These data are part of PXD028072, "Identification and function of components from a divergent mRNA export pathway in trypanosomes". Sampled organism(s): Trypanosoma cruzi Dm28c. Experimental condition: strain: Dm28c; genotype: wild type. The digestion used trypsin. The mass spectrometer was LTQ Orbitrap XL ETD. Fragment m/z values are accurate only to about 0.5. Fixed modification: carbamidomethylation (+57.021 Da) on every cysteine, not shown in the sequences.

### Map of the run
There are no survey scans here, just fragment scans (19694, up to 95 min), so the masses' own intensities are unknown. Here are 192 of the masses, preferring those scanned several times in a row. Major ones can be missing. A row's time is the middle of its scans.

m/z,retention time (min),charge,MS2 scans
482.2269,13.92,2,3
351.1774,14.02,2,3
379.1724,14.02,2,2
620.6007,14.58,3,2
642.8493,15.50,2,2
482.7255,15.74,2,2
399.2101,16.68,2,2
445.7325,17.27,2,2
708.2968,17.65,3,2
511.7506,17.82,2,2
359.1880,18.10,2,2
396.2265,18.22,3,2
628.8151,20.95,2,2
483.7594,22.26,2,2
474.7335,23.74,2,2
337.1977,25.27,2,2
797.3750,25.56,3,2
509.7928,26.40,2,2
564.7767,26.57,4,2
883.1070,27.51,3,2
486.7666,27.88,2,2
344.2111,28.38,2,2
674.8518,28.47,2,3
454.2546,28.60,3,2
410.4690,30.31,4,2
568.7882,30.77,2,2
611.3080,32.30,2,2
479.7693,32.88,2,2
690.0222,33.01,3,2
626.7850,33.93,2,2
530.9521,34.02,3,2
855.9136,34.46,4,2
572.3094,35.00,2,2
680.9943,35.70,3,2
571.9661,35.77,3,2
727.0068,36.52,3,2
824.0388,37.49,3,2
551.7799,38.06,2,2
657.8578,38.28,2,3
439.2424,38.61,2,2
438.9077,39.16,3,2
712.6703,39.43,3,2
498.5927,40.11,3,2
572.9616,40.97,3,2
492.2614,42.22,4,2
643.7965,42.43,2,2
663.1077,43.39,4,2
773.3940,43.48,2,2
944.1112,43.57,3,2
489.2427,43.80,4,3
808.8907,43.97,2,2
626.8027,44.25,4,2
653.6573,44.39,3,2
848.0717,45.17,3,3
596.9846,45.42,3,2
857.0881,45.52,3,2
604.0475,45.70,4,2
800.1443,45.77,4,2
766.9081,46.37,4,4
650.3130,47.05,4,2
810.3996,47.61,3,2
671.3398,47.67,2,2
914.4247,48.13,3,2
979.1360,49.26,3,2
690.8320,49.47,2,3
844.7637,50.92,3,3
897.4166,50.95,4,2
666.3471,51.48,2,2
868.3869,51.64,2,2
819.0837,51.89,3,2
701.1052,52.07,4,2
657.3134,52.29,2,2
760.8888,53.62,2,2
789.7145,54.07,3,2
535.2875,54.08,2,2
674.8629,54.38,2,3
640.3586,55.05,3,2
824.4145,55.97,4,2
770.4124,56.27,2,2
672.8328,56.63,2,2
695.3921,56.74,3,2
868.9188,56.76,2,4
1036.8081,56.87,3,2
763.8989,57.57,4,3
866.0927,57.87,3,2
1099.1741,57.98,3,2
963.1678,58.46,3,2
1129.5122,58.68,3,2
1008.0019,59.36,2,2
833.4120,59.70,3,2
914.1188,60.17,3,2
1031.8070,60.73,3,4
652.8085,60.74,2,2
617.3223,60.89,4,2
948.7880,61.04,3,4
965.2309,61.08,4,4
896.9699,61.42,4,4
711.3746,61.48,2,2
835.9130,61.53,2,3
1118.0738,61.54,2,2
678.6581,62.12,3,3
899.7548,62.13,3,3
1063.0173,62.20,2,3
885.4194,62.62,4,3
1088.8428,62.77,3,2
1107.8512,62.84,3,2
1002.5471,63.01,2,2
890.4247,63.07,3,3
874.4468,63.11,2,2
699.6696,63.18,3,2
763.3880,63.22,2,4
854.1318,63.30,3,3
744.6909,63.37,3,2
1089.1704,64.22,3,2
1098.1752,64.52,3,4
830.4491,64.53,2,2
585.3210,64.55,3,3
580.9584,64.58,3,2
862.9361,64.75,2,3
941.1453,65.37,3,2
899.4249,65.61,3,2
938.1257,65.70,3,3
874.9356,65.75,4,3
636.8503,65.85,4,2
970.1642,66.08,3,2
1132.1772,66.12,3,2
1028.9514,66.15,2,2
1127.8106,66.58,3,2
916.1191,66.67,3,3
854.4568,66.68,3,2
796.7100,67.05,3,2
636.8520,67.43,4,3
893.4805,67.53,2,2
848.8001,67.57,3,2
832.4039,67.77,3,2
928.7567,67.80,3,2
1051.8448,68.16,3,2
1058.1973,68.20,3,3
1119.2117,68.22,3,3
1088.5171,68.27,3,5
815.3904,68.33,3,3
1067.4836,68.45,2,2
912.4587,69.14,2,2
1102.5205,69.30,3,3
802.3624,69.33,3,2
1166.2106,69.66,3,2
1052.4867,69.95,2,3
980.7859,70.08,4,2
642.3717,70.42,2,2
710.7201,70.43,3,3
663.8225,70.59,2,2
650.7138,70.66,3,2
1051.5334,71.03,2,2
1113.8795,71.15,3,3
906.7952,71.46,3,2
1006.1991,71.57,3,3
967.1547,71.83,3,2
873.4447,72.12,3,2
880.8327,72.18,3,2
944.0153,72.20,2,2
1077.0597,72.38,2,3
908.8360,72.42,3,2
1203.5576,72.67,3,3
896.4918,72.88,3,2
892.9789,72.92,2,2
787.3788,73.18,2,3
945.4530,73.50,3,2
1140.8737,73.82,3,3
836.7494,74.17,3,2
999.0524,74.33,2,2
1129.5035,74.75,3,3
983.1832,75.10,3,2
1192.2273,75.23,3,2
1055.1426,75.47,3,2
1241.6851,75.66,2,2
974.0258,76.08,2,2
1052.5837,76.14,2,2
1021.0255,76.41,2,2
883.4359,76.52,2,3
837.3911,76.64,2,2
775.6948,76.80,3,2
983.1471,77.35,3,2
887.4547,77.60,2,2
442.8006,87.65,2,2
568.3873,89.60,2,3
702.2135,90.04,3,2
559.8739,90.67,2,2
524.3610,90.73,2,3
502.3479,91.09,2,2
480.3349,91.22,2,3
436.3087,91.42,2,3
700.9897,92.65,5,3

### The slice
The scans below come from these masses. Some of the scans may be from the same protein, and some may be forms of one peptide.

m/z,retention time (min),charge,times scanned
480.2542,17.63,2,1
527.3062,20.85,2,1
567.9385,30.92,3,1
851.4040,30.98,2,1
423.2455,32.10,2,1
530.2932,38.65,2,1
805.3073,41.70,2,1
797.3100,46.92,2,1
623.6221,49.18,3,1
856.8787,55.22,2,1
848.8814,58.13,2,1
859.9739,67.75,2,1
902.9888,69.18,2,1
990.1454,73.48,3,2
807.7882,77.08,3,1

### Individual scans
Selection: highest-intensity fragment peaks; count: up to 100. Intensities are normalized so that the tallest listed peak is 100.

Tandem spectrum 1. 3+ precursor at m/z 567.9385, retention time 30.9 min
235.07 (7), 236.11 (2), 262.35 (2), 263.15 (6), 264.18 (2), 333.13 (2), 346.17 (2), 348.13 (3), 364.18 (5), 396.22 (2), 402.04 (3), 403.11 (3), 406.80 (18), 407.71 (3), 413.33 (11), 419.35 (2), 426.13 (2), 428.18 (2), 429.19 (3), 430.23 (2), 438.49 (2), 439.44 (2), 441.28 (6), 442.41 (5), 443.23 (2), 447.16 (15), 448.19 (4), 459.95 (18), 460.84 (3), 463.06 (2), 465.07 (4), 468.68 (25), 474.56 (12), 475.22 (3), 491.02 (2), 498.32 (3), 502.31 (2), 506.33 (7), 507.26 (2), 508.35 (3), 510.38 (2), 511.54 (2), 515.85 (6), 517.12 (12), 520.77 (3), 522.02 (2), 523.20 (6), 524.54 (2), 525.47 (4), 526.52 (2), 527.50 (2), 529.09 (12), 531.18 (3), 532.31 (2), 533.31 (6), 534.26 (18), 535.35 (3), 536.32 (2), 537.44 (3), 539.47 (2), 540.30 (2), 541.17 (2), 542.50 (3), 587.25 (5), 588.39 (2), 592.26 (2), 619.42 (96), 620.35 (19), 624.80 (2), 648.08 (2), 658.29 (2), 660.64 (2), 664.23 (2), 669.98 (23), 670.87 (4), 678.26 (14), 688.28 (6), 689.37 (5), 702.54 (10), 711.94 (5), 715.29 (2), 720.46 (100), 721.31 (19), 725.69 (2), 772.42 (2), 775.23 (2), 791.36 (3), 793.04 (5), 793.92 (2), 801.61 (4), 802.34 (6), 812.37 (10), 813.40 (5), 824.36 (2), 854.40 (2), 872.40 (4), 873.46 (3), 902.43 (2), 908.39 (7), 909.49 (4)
Sequence: VYTTPEGAAPGCHVSR [very strong, 99%]
Interpreted peaks: 263.15 -> b2, 364.18 -> b3, 406.80 -> y7++, 413.33 -> y12+++, 447.16 -> b4-H2O or y13+++, 468.68 -> y9-H2O++, 498.32 -> y4, 534.26 -> a5, 619.42 -> y12++, 669.98 -> y13++, 720.46 -> y14++, 812.37 -> y7, 813.40 -> y7 iso1

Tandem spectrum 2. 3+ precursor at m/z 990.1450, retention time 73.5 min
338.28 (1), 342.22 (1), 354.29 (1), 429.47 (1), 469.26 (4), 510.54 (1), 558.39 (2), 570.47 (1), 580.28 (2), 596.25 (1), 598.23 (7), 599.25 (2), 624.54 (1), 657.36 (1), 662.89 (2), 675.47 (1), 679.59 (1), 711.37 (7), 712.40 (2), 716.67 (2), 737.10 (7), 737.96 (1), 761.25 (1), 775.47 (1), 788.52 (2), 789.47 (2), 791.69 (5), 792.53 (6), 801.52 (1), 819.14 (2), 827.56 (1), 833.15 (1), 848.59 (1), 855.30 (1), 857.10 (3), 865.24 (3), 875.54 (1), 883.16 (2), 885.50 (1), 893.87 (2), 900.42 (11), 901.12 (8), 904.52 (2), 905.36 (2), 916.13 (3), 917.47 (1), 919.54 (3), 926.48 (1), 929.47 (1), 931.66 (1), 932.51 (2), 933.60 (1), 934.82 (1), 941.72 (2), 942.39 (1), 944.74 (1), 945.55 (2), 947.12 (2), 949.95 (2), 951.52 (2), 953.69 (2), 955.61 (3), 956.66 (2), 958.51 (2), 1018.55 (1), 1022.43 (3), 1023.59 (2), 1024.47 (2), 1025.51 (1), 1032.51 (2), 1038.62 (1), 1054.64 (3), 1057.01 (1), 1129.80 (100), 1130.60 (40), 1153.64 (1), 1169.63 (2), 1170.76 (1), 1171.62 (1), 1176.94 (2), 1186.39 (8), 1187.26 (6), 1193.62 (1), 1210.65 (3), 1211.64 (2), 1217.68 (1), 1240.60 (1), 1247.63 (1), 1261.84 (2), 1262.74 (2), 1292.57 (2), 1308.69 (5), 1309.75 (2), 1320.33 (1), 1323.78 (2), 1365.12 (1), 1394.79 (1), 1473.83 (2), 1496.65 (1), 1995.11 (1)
Sequence: (-17.03)-QIEDELPDVFAQQPQEVDDFIRPEK [very strong, 99%]
Interpreted peaks: 469.26 -> b4, 598.23 -> b5, 599.25 -> b5 iso1, 711.37 -> b6, 712.40 -> b6 iso1, 737.10 -> y12++, 789.47 -> y6, 865.24 -> y14++, 900.42 -> y15++, 1022.43 -> b9, 1023.59 -> b9 iso1, 1129.80 -> y19++, 1186.39 -> y20++

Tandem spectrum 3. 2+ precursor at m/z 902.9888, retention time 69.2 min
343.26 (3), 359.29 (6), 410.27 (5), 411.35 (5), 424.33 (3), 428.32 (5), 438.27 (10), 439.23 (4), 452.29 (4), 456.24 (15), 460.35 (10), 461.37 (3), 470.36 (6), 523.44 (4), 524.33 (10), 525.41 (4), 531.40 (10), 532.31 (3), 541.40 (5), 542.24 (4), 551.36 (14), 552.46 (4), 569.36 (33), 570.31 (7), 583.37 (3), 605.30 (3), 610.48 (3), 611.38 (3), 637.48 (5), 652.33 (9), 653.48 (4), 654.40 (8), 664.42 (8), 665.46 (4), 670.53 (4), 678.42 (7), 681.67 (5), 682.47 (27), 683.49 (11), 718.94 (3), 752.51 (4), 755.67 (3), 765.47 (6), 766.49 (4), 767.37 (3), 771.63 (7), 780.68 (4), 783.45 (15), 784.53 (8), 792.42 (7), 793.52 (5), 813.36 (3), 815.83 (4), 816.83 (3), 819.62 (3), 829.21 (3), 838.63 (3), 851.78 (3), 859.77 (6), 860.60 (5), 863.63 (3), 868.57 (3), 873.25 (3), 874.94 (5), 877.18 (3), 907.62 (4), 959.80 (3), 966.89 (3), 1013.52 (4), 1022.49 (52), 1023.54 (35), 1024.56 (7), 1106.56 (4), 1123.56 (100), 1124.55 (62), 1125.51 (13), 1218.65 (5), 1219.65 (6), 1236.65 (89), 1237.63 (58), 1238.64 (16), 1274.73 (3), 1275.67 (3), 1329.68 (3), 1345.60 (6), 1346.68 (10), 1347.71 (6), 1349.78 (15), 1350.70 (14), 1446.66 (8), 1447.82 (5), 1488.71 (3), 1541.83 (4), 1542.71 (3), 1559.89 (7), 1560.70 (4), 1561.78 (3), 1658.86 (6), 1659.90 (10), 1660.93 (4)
Sequence: GVADLIITDDNFATIVK [very strong, 99%]
Interpreted peaks: 343.26 -> b4, 359.29 -> y3, 428.32 -> a5, 438.27 -> b5-H2O, 456.24 -> b5, 460.35 -> y4, 461.37 -> y4 iso1, 531.40 -> y5, 532.31 -> y5 iso1, 541.40 -> a6, 551.36 -> b6-H2O, 552.46 -> b6-H2O iso1, 569.36 -> b6, 570.31 -> b6 iso1, 654.40 -> a7, 664.42 -> b7-H2O, 665.46 -> b7-H2O iso1, 678.42 -> y6, 682.47 -> b7, 683.49 -> b7 iso1, 765.47 -> b8-H2O, 783.45 -> b8, 784.53 -> b8 iso1, 792.42 -> y7, 907.62 -> y8, 1013.52 -> b10, 1022.49 -> y9, 1023.54 -> y9 iso1, 1106.56 -> y10-NH3, 1123.56 -> y10, 1124.55 -> y10 iso1, 1218.65 -> y11-H2O, 1219.65 -> y11-NH3, 1236.65 -> y11, 1237.63 -> y11 iso1, 1274.73 -> b12, 1345.60 -> b13, 1349.78 -> y12, 1350.70 -> y12 iso1, 1446.66 -> b14, 1447.82 -> b14 iso1, 1541.83 -> b15-H2O, 1658.86 -> b16

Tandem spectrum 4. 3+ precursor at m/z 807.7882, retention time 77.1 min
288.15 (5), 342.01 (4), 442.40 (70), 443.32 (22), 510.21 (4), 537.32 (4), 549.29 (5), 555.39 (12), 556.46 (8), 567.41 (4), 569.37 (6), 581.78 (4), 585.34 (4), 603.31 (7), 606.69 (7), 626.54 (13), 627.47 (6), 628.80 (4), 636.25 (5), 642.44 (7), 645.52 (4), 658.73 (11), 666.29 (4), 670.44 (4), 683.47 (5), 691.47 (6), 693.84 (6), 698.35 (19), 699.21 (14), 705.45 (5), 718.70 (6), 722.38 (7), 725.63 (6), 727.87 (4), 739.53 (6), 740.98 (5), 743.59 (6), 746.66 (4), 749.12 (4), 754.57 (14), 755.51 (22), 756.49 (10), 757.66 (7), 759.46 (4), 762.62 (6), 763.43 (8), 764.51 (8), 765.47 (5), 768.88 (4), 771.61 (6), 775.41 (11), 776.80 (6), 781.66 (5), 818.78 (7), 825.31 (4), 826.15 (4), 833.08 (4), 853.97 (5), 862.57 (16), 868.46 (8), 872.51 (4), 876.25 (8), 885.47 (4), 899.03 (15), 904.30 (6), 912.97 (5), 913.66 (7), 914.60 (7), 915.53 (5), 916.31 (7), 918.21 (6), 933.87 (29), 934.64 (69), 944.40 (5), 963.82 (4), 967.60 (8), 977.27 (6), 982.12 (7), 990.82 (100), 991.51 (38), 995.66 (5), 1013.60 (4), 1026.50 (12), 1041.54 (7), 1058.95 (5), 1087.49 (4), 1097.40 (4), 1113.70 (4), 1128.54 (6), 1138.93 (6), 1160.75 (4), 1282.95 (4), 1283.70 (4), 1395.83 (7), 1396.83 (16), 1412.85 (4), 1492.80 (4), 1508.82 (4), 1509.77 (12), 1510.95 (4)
Sequence: LVENIGLEVDEALLTGEALPVVK [very strong, 99%]
Interpreted peaks: 442.40 -> y4, 443.32 -> y4 iso1, 555.39 -> y5, 569.37 -> b5, 626.54 -> y6 or b6, 670.44 -> y13++, 698.35 -> b13++, 739.53 -> b7, 755.51 -> y7, 756.49 -> y7 iso1, 868.46 -> b8, 913.66 -> y9, 933.87 -> b18++, 967.60 -> b9, 990.82 -> b19++, 1026.50 -> y10, 1395.83 -> b13, 1508.82 -> b14

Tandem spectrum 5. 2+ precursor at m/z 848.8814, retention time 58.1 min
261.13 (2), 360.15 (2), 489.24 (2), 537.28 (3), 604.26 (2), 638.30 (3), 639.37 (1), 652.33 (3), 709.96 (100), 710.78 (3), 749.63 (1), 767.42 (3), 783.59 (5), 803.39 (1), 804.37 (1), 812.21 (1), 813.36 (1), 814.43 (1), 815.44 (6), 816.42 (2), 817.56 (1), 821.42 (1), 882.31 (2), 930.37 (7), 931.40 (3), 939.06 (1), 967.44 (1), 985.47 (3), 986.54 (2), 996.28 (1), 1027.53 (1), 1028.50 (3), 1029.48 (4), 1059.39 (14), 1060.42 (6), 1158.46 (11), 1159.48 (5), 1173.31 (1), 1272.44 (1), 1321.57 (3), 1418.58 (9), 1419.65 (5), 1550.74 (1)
Sequence: MFPYVEDYDGYAVK [very strong, 99%]
Interpreted peaks: 261.13 -> b2-H2O, 537.28 -> y5, 638.30 -> b5, 639.37 -> b5 iso1, 652.33 -> y6, 709.96 -> y12++, 767.42 -> b6, 783.59 -> y13++, 815.44 -> y7, 816.42 -> y7 iso1, 882.31 -> b7, 930.37 -> y8, 931.40 -> y8 iso1, 1059.39 -> y9, 1060.42 -> y9 iso1, 1158.46 -> y10, 1159.48 -> y10 iso1, 1321.57 -> y11, 1418.58 -> y12, 1419.65 -> y12 iso1

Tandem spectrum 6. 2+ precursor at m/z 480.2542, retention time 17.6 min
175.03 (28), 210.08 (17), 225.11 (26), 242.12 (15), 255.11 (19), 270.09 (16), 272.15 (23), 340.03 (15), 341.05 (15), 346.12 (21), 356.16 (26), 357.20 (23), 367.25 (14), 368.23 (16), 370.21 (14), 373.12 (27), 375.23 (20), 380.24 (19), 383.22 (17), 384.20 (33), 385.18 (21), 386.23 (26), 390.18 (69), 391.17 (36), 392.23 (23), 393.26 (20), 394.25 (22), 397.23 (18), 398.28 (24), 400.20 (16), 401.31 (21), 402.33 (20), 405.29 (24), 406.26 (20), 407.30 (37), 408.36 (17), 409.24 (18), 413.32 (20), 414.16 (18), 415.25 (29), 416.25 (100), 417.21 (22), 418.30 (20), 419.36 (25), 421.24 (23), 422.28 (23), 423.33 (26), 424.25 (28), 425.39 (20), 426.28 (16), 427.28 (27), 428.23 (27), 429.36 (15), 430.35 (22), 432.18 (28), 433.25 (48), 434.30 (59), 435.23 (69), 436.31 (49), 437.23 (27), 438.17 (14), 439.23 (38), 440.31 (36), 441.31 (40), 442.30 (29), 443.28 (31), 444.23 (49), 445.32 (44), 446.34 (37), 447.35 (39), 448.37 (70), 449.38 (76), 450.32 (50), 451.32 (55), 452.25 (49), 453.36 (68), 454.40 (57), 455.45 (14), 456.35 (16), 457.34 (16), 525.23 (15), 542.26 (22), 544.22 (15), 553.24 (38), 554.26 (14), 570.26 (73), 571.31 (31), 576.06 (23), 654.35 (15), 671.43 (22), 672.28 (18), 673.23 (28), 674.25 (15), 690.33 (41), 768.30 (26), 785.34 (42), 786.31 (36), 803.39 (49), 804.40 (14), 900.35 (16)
Sequence: RLNGETNR [very strong, 99%]
Interpreted peaks: 175.03 -> y1, 242.12 -> a2, 270.09 -> b2, 272.15 -> y2-NH3, 356.16 -> a3, 367.25 -> b3-NH3, 373.12 -> y3-NH3, 384.20 -> b3, 390.18 -> y3, 424.25 -> b4-NH3, 441.31 -> b4, 570.26 -> b5, 571.31 -> b5 iso1, 671.43 -> b6, 673.23 -> y6-NH3, 674.25 -> y6-NH3 iso1, 690.33 -> y6, 785.34 -> b7, 803.39 -> y7, 804.40 -> y7 iso1

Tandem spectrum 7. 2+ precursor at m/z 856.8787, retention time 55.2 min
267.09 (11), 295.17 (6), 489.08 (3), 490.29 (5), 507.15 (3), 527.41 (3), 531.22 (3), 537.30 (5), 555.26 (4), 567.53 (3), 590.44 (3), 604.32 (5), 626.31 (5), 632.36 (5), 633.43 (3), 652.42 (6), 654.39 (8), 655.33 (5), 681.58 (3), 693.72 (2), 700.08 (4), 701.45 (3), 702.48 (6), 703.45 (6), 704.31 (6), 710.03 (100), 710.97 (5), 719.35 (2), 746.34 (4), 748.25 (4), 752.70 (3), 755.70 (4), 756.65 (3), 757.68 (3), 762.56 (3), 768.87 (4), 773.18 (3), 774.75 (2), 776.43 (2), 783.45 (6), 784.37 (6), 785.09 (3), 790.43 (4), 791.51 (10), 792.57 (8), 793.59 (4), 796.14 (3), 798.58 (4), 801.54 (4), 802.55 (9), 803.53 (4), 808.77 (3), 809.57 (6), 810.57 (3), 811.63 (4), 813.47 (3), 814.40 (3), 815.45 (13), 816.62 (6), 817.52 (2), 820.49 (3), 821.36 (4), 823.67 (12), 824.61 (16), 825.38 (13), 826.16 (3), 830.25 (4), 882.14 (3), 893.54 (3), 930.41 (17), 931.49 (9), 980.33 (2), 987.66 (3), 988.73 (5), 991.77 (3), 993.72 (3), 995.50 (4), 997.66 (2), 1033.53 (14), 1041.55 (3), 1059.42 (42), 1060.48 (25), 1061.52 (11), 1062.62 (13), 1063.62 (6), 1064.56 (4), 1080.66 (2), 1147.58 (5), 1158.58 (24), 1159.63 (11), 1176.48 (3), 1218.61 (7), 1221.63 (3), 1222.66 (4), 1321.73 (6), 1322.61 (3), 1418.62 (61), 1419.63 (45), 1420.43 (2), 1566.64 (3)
Against scan 5, the neutral mass is about 15.99 Da heavier. The peaks in common include that scan's y6, y7, y8, y9, y10, y11, y12 and y12++. Moved by the same mass: scan 5's b5 to 654.39.
Sequence: M(+15.99)FPYVEDYDGYAVK [very strong, 99%]
Interpreted peaks: 267.09 -> a2, 295.17 -> b2, 527.41 -> a4, 555.26 -> b4, 626.31 -> a5, 652.42 -> y6, 654.39 -> b5, 655.33 -> b5 iso1, 710.03 -> y12++, 815.45 -> y7, 816.62 -> y7 iso1, 930.41 -> y8, 931.49 -> y8 iso1, 1033.53 -> a8, 1041.55 -> y9-H2O, 1059.42 -> y9, 1060.48 -> y9 iso1, 1158.58 -> y10, 1159.63 -> y10 iso1, 1176.48 -> b9, 1321.73 -> y11, 1322.61 -> y11 iso1, 1418.62 -> y12, 1419.63 -> y12 iso1, 1566.64 -> b13

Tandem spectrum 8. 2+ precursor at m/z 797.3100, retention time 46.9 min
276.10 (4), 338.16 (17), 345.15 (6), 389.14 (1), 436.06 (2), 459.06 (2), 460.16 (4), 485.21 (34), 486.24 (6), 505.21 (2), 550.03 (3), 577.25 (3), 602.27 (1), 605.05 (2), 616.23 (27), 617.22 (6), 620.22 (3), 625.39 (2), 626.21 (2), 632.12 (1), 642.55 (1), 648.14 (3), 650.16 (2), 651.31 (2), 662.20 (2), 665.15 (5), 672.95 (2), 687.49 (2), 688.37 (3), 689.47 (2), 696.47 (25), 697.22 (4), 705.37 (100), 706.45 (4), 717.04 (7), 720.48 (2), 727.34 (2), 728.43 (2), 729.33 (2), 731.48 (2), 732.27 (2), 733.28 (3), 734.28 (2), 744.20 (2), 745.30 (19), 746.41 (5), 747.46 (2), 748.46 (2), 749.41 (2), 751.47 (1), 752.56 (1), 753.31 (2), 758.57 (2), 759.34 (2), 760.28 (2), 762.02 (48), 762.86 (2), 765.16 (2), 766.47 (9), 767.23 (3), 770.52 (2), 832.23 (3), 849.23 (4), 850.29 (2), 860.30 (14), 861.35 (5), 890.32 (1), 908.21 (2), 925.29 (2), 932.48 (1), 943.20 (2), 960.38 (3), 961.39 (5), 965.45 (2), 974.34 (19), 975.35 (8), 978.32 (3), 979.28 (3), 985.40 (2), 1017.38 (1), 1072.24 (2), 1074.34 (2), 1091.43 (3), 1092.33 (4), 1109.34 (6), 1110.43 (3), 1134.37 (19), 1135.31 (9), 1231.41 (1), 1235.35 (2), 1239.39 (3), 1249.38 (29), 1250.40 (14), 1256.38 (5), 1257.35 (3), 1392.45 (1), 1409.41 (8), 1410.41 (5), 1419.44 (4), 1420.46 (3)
Sequence: ALCDCNDEMFYR [very strong, 99%]
Interpreted peaks: 338.16 -> y2, 345.15 -> b3, 460.16 -> b4, 485.21 -> y3, 486.24 -> y3 iso1, 616.23 -> y4, 617.22 -> y4 iso1, 620.22 -> b5, 696.47 -> y10-H2O++, 705.37 -> y10++, 727.34 -> y5-H2O, 745.30 -> y5, 746.41 -> y5 iso1, 762.02 -> y11++, 832.23 -> b7-NH3, 849.23 -> b7, 850.29 -> b7 iso1, 860.30 -> y6, 861.35 -> y6 iso1, 960.38 -> b8-H2O, 974.34 -> y7, 975.35 -> y7 iso1, 978.32 -> b8, 1091.43 -> b9-H2O, 1092.33 -> b9-NH3, 1109.34 -> b9, 1110.43 -> b9 iso1, 1134.37 -> y8, 1135.31 -> y8 iso1, 1239.39 -> b10-NH3, 1249.38 -> y9, 1250.40 -> y9 iso1, 1256.38 -> b10, 1257.35 -> b10 iso1, 1409.41 -> y10, 1410.41 -> y10 iso1, 1419.44 -> b11, 1420.46 -> b11 iso1

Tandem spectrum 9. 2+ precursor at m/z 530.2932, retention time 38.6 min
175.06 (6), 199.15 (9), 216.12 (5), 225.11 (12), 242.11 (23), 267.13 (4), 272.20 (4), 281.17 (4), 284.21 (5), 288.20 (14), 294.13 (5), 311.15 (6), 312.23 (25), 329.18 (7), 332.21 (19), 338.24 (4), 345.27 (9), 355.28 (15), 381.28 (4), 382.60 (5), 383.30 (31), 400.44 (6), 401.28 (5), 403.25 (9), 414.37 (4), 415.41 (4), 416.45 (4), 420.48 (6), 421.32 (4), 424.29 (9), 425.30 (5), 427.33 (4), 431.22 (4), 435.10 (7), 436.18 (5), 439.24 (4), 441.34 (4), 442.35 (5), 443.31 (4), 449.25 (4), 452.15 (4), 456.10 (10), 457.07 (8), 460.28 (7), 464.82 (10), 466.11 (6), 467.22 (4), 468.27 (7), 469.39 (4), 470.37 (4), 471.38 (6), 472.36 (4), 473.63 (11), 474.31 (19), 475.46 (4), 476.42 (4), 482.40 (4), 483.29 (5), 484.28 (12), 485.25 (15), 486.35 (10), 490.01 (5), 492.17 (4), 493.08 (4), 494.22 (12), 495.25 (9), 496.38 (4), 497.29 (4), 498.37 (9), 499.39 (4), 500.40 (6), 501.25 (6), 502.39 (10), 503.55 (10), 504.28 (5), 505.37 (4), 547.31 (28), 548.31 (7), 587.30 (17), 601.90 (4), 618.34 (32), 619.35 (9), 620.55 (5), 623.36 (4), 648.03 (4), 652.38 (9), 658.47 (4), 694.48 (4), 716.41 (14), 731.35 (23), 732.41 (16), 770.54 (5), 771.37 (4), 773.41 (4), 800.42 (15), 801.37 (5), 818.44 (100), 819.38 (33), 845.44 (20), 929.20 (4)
Sequence: IQSLASDGLR [very strong, 99%]
Interpreted peaks: 175.06 -> y1, 225.11 -> b2-NH3, 242.11 -> b2, 288.20 -> y2, 311.15 -> b3-H2O, 312.23 -> b3-NH3, 329.18 -> b3, 345.27 -> y3, 424.29 -> b4-H2O, 460.28 -> y4, 547.31 -> y5, 548.31 -> y5 iso1, 618.34 -> y6, 619.35 -> y6 iso1, 731.35 -> y7, 800.42 -> y8-H2O, 818.44 -> y8, 819.38 -> y8 iso1

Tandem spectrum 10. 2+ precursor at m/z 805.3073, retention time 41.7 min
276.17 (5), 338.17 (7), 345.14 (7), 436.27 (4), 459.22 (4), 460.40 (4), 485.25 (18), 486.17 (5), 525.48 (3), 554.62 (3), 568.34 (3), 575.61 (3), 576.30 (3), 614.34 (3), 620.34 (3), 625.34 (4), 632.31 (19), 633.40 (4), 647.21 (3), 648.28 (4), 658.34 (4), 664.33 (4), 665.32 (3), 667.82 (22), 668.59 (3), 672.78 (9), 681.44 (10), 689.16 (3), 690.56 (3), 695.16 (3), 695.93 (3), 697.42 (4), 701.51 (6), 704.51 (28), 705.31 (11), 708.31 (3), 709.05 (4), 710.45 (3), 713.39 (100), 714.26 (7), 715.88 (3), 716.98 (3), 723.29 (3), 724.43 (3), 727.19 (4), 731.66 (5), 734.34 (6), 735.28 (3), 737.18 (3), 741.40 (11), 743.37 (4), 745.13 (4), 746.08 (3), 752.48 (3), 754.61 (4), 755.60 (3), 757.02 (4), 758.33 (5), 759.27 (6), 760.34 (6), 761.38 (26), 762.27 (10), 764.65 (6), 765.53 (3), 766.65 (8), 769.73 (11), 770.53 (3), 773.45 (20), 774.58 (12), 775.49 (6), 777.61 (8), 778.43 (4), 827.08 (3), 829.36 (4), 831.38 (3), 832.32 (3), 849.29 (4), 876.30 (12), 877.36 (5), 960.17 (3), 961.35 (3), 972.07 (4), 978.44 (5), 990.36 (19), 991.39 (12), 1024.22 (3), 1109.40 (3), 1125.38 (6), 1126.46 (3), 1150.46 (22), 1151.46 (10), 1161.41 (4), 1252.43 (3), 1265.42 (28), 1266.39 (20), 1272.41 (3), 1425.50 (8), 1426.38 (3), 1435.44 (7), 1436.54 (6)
Against scan 8, this peptide measures about 15.99 Da heavier. Recurring here: that scan's b3, b5, b7, b8, y2 and y3. Moved by the same mass: scan 8's b9 to 1125.38, b10 to 1272.41, b11 to 1435.44, y4 to 632.31, y5 to 761.38.
Sequence: ALCDCNDEM(+15.99)FYR [very strong, 99%]
Interpreted peaks: 338.17 -> y2, 345.14 -> b3, 485.25 -> y3, 486.17 -> y3 iso1, 614.34 -> y4-H2O, 620.34 -> b5, 632.31 -> y4, 713.39 -> y10++, 734.34 -> b6, 735.28 -> b6 iso1, 743.37 -> y5-H2O, 761.38 -> y5, 762.27 -> y5 iso1, 769.73 -> y11++, 832.32 -> b7-NH3, 849.29 -> b7, 876.30 -> y6, 877.36 -> y6 iso1, 978.44 -> b8, 990.36 -> y7, 991.39 -> y7 iso1, 1125.38 -> b9, 1126.46 -> b9 iso1, 1150.46 -> y8, 1151.46 -> y8 iso1, 1265.42 -> y9, 1266.39 -> y9 iso1, 1272.41 -> b10, 1425.50 -> y10, 1426.38 -> y10 iso1, 1435.44 -> b11, 1436.54 -> b11 iso1

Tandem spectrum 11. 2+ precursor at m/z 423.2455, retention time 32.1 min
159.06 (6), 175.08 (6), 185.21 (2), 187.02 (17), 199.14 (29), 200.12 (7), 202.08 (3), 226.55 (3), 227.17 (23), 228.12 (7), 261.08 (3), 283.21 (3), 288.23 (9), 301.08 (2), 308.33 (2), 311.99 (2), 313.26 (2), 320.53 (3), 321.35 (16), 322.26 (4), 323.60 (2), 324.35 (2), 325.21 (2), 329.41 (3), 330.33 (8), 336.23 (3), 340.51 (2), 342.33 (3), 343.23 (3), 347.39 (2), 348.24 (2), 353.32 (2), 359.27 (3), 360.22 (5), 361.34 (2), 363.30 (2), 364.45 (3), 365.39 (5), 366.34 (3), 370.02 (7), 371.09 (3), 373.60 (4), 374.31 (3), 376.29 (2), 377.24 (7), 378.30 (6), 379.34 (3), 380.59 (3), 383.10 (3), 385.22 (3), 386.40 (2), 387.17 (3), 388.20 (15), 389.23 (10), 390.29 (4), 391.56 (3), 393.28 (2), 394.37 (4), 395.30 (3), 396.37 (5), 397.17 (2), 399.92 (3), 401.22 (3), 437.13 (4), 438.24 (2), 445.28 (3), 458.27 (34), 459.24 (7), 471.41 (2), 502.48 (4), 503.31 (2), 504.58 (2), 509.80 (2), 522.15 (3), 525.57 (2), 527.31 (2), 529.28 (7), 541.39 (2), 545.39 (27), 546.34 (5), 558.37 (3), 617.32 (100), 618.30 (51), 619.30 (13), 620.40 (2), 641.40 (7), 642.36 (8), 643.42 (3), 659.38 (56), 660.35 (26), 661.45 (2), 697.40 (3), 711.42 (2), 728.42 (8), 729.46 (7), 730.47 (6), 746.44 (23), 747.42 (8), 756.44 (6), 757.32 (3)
Sequence: VSNSGLLR [very strong, 99%]
Interpreted peaks: 175.08 -> y1, 187.02 -> b2, 283.21 -> b3-H2O, 288.23 -> y2, 301.08 -> b3, 321.35 -> y6-H2O++, 388.20 -> b4, 401.22 -> y3, 445.28 -> b5, 458.27 -> y4, 459.24 -> y4 iso1, 527.31 -> y5-H2O, 545.39 -> y5, 546.34 -> y5 iso1, 558.37 -> b6, 641.40 -> y6-H2O, 659.38 -> y6, 660.35 -> y6 iso1, 728.42 -> y7-H2O, 746.44 -> y7, 747.42 -> y7 iso1

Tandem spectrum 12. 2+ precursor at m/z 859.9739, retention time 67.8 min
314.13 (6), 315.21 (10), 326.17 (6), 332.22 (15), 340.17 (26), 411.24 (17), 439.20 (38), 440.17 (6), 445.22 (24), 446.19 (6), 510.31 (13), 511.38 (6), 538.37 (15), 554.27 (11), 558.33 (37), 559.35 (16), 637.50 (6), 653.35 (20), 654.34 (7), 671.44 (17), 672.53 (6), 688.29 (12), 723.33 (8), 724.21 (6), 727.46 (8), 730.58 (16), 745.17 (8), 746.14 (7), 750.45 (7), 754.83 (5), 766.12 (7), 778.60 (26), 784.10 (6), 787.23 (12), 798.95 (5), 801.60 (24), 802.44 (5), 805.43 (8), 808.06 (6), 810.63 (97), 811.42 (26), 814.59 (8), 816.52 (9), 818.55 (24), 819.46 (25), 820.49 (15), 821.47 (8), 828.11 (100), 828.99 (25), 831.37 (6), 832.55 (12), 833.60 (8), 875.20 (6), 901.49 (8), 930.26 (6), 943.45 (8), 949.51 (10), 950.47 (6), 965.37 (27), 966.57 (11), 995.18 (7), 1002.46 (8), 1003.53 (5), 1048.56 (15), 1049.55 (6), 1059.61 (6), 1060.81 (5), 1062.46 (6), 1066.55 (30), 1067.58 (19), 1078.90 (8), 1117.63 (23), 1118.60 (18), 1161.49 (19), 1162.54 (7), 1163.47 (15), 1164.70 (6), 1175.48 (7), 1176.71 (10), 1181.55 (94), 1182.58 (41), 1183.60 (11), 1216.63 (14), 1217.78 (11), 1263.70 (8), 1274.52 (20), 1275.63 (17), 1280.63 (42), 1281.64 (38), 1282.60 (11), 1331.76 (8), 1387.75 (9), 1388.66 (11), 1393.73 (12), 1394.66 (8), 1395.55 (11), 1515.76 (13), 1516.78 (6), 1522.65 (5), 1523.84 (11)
Sequence: VPELVDTM(+15.99)FLLLQGK [very strong, 99%]
Interpreted peaks: 314.13 -> y3-H2O, 326.17 -> b3, 332.22 -> y3, 411.24 -> a4, 439.20 -> b4, 440.17 -> b4 iso1, 445.22 -> y4, 446.19 -> y4 iso1, 510.31 -> a5, 538.37 -> b5, 558.33 -> y5, 559.35 -> y5 iso1, 653.35 -> b6 or y6-H2O, 671.44 -> y6, 672.53 -> y6 iso1, 810.63 -> y14++, 818.55 -> y7, 901.49 -> b8, 965.37 -> y8, 1048.56 -> y9-H2O or b9, 1066.55 -> y9, 1067.58 -> y9 iso1, 1161.49 -> b10, 1162.54 -> b10 iso1, 1181.55 -> y10, 1182.58 -> y10 iso1, 1274.52 -> b11, 1275.63 -> b11 iso1, 1280.63 -> y11, 1281.64 -> y11 iso1, 1387.75 -> b12, 1393.73 -> y12, 1394.66 -> y12 iso1, 1515.76 -> b13, 1516.78 -> b13 iso1, 1522.65 -> y13

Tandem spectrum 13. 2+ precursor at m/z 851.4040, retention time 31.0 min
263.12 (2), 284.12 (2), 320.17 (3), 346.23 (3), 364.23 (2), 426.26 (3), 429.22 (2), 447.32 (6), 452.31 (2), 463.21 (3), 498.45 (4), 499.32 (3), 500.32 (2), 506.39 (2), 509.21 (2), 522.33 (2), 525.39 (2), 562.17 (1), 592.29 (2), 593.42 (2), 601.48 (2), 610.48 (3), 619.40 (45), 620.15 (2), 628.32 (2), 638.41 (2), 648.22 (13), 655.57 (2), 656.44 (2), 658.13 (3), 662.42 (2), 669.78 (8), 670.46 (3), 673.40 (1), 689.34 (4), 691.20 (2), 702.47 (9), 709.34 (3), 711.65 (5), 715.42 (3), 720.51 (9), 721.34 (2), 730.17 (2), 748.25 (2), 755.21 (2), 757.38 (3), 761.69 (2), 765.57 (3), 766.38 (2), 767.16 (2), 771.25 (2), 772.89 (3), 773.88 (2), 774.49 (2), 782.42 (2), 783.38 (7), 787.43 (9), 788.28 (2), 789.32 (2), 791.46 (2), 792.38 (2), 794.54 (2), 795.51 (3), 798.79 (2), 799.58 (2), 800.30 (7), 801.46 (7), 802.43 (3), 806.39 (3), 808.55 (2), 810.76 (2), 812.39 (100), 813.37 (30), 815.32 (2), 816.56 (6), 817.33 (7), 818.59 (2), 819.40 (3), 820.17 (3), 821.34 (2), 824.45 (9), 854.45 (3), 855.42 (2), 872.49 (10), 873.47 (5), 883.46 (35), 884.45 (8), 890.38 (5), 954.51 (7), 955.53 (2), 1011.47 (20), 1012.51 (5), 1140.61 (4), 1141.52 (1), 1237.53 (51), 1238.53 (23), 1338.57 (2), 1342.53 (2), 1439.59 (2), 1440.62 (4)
The same neutral mass as scan 1, at another charge and at about the same time. Recurring here: that scan's b3, y7, y12++, y13++ and y14++.
Sequence: VYTTPEGAAPGCHVSR [very strong, 99%]
Interpreted peaks: 346.23 -> b3-H2O, 364.23 -> b3, 447.32 -> b4-H2O, 506.39 -> y10++, 619.40 -> y12++, 669.78 -> y13++, 691.20 -> b6, 715.42 -> y6, 720.51 -> y14++, 801.46 -> b8-H2O, 802.43 -> b8-H2O iso1, 812.39 -> y7, 813.37 -> y7 iso1, 819.40 -> b8, 872.49 -> b9-H2O, 873.47 -> b9-H2O iso1, 883.46 -> y8, 884.45 -> y8 iso1, 890.38 -> b9, 954.51 -> y9, 955.53 -> y9 iso1, 1011.47 -> y10, 1012.51 -> y10 iso1, 1140.61 -> y11, 1141.52 -> y11 iso1, 1237.53 -> y12, 1238.53 -> y12 iso1, 1338.57 -> y13, 1440.62 -> b14

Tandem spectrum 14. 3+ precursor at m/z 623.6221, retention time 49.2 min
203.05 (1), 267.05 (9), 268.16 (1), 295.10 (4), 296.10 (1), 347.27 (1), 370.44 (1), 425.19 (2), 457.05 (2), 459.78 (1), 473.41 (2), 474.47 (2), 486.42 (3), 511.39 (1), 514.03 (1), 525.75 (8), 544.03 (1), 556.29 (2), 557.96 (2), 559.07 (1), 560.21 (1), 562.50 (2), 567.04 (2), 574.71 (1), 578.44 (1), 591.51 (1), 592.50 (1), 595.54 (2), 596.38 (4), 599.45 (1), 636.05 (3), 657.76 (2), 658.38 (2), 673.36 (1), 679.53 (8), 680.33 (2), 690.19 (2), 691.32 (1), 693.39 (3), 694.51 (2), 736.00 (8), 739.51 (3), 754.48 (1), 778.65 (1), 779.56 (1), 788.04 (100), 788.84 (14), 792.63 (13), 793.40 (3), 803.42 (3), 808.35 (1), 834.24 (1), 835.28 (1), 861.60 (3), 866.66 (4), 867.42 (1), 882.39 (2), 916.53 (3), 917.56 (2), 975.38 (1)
Sequence: M(+15.99)FPYVEDYDGYAVKR [very strong, 99%]
Interpreted peaks: 267.05 -> a2, 295.10 -> b2, 473.41 -> y4, 486.42 -> y8++, 525.75 -> y13+++, 693.39 -> y6, 739.51 -> y12++, 788.04 -> y13++, 861.60 -> y14++

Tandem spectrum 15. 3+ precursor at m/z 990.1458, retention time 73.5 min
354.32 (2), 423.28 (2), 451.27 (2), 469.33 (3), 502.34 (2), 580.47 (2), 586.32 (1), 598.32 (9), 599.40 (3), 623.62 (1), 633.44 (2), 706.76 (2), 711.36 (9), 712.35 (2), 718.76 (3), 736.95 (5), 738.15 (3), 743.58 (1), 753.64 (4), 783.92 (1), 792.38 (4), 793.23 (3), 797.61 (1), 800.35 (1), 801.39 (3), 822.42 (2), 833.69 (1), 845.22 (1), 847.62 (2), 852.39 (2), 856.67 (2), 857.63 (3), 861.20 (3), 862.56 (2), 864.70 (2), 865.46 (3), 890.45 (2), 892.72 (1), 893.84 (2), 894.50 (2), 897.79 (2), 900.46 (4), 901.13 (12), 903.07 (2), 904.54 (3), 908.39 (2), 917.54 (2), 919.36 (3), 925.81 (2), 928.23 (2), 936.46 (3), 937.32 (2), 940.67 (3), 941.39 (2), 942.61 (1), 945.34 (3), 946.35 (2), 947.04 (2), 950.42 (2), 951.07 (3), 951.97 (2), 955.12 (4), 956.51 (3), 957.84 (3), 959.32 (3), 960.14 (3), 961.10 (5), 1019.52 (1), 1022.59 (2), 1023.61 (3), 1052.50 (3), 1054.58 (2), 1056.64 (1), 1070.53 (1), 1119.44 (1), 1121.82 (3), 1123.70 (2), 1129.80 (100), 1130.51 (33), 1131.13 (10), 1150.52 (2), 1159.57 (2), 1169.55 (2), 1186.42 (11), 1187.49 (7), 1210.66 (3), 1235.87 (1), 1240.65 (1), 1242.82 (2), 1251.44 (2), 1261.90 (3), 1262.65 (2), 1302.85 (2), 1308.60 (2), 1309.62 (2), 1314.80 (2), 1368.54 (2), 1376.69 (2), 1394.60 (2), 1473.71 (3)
The same precursor as scan 2 and at about the same time. Shared peaks include that scan's b4, b5, b6, b9, y12++, y15++, y19++ and y20++.
Sequence: (-17.03)-QIEDELPDVFAQQPQEVDDFIRPEK [very strong, 99%]
Interpreted peaks: 469.33 -> b4, 598.32 -> b5, 599.40 -> b5 iso1, 711.36 -> b6, 712.35 -> b6 iso1, 736.95 -> y12++, 900.46 -> y15++, 904.54 -> y7, 1022.59 -> b9, 1023.61 -> y17++, 1129.80 -> y19++, 1169.55 -> b10, 1186.42 -> y20++

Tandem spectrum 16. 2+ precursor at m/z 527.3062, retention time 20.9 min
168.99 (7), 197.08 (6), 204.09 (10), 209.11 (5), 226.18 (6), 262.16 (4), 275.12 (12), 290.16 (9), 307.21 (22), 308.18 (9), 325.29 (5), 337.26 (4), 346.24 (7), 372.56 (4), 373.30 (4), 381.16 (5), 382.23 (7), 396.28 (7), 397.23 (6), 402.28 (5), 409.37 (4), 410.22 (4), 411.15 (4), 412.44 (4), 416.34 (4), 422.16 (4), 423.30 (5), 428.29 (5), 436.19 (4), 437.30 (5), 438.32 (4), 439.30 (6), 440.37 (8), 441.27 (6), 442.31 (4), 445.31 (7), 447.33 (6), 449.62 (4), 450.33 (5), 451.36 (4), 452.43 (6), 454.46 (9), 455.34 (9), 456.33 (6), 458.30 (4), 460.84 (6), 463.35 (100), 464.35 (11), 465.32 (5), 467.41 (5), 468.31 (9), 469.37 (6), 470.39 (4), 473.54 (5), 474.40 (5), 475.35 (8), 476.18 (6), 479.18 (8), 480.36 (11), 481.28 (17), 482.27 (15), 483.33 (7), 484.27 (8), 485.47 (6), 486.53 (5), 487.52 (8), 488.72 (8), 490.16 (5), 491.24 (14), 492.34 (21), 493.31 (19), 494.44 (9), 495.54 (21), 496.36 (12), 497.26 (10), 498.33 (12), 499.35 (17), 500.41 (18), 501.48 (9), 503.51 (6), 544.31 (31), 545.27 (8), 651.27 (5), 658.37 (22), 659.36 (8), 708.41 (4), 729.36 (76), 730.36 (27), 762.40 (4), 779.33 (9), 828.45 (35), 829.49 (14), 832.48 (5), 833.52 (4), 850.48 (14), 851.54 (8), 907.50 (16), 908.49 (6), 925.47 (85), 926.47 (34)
Sequence: KPVANPTAAGK [very strong, 99%]
Interpreted peaks: 204.09 -> y2, 209.11 -> b2-NH3, 226.18 -> b2, 275.12 -> y3, 307.21 -> b3-H2O, 325.29 -> b3, 346.24 -> y4, 396.28 -> b4, 447.33 -> y5, 454.46 -> b10++ or y10-H2O++, 463.35 -> y10++, 492.34 -> b5-H2O, 544.31 -> y6, 545.27 -> y6 iso1, 658.37 -> y7, 659.36 -> y7 iso1, 708.41 -> b7, 729.36 -> y8, 730.36 -> y8 iso1, 762.40 -> b8-NH3, 779.33 -> b8, 828.45 -> y9, 829.49 -> y9 iso1, 832.48 -> b9-H2O, 850.48 -> b9, 851.54 -> b9 iso1, 907.50 -> b10, 925.47 -> y10, 926.47 -> y10 iso1

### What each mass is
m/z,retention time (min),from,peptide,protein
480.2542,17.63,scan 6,RLNGETNR,Elongation of fatty acids protein (V5BIX9)
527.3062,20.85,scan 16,KPVANPTAAGK,Elongation of fatty acids protein (V5BIX9)
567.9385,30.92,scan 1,VYTTPEGAAPGCHVSR,Elongation of fatty acids protein (V5BIX9)
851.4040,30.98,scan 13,VYTTPEGAAPGCHVSR,Elongation of fatty acids protein (V5BIX9)
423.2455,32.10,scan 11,VSNSGLLR,Elongation of fatty acids protein (V5BIX9)
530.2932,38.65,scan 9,IQSLASDGLR,Calcium motive P-type ATPase (V5BHZ2)
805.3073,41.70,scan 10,ALCDCNDEM(+15.99)FYR,Elongation of fatty acids protein (V5BIX9)
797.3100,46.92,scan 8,ALCDCNDEMFYR,Elongation of fatty acids protein (V5BIX9)
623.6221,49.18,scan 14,M(+15.99)FPYVEDYDGYAVKR,Elongation of fatty acids protein (V5BIX9)
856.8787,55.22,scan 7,M(+15.99)FPYVEDYDGYAVK,Elongation of fatty acids protein (V5BIX9)
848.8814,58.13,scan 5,MFPYVEDYDGYAVK,Elongation of fatty acids protein (V5BIX9)
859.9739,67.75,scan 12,VPELVDTM(+15.99)FLLLQGK,Elongation of fatty acids protein (V5BIX9)
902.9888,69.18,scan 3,GVADLIITDDNFATIVK,Calcium motive P-type ATPase (V5BHZ2)
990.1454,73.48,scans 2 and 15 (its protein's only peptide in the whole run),(-17.03)-QIEDELPDVFAQQPQEVDDFIRPEK,Membrane insertase YidC/Oxa/ALB C-terminal domain-containing protein (V5C1D0) (rests on one peptide)
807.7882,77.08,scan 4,LVENIGLEVDEALLTGEALPVVK,Calcium motive P-type ATPase (V5BHZ2)

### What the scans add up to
- Scans 1, 5, 6, 7, 8, 10, 11, 12, 13, 14 and 16: 8 peptides of Elongation of fatty acids protein (TCDM_05391, V5BIX9). These scans cover residues 1-15, 44-59, 96-107, 122-136, 222-237 and 267-277 of its 279 residues.
- Scans 3, 4 and 9: 3 peptides of Calcium motive P-type ATPase (TCDM_07968, V5BHZ2). These scans cover residues 186-208, 539-548 and 722-738 of its 1039 residues.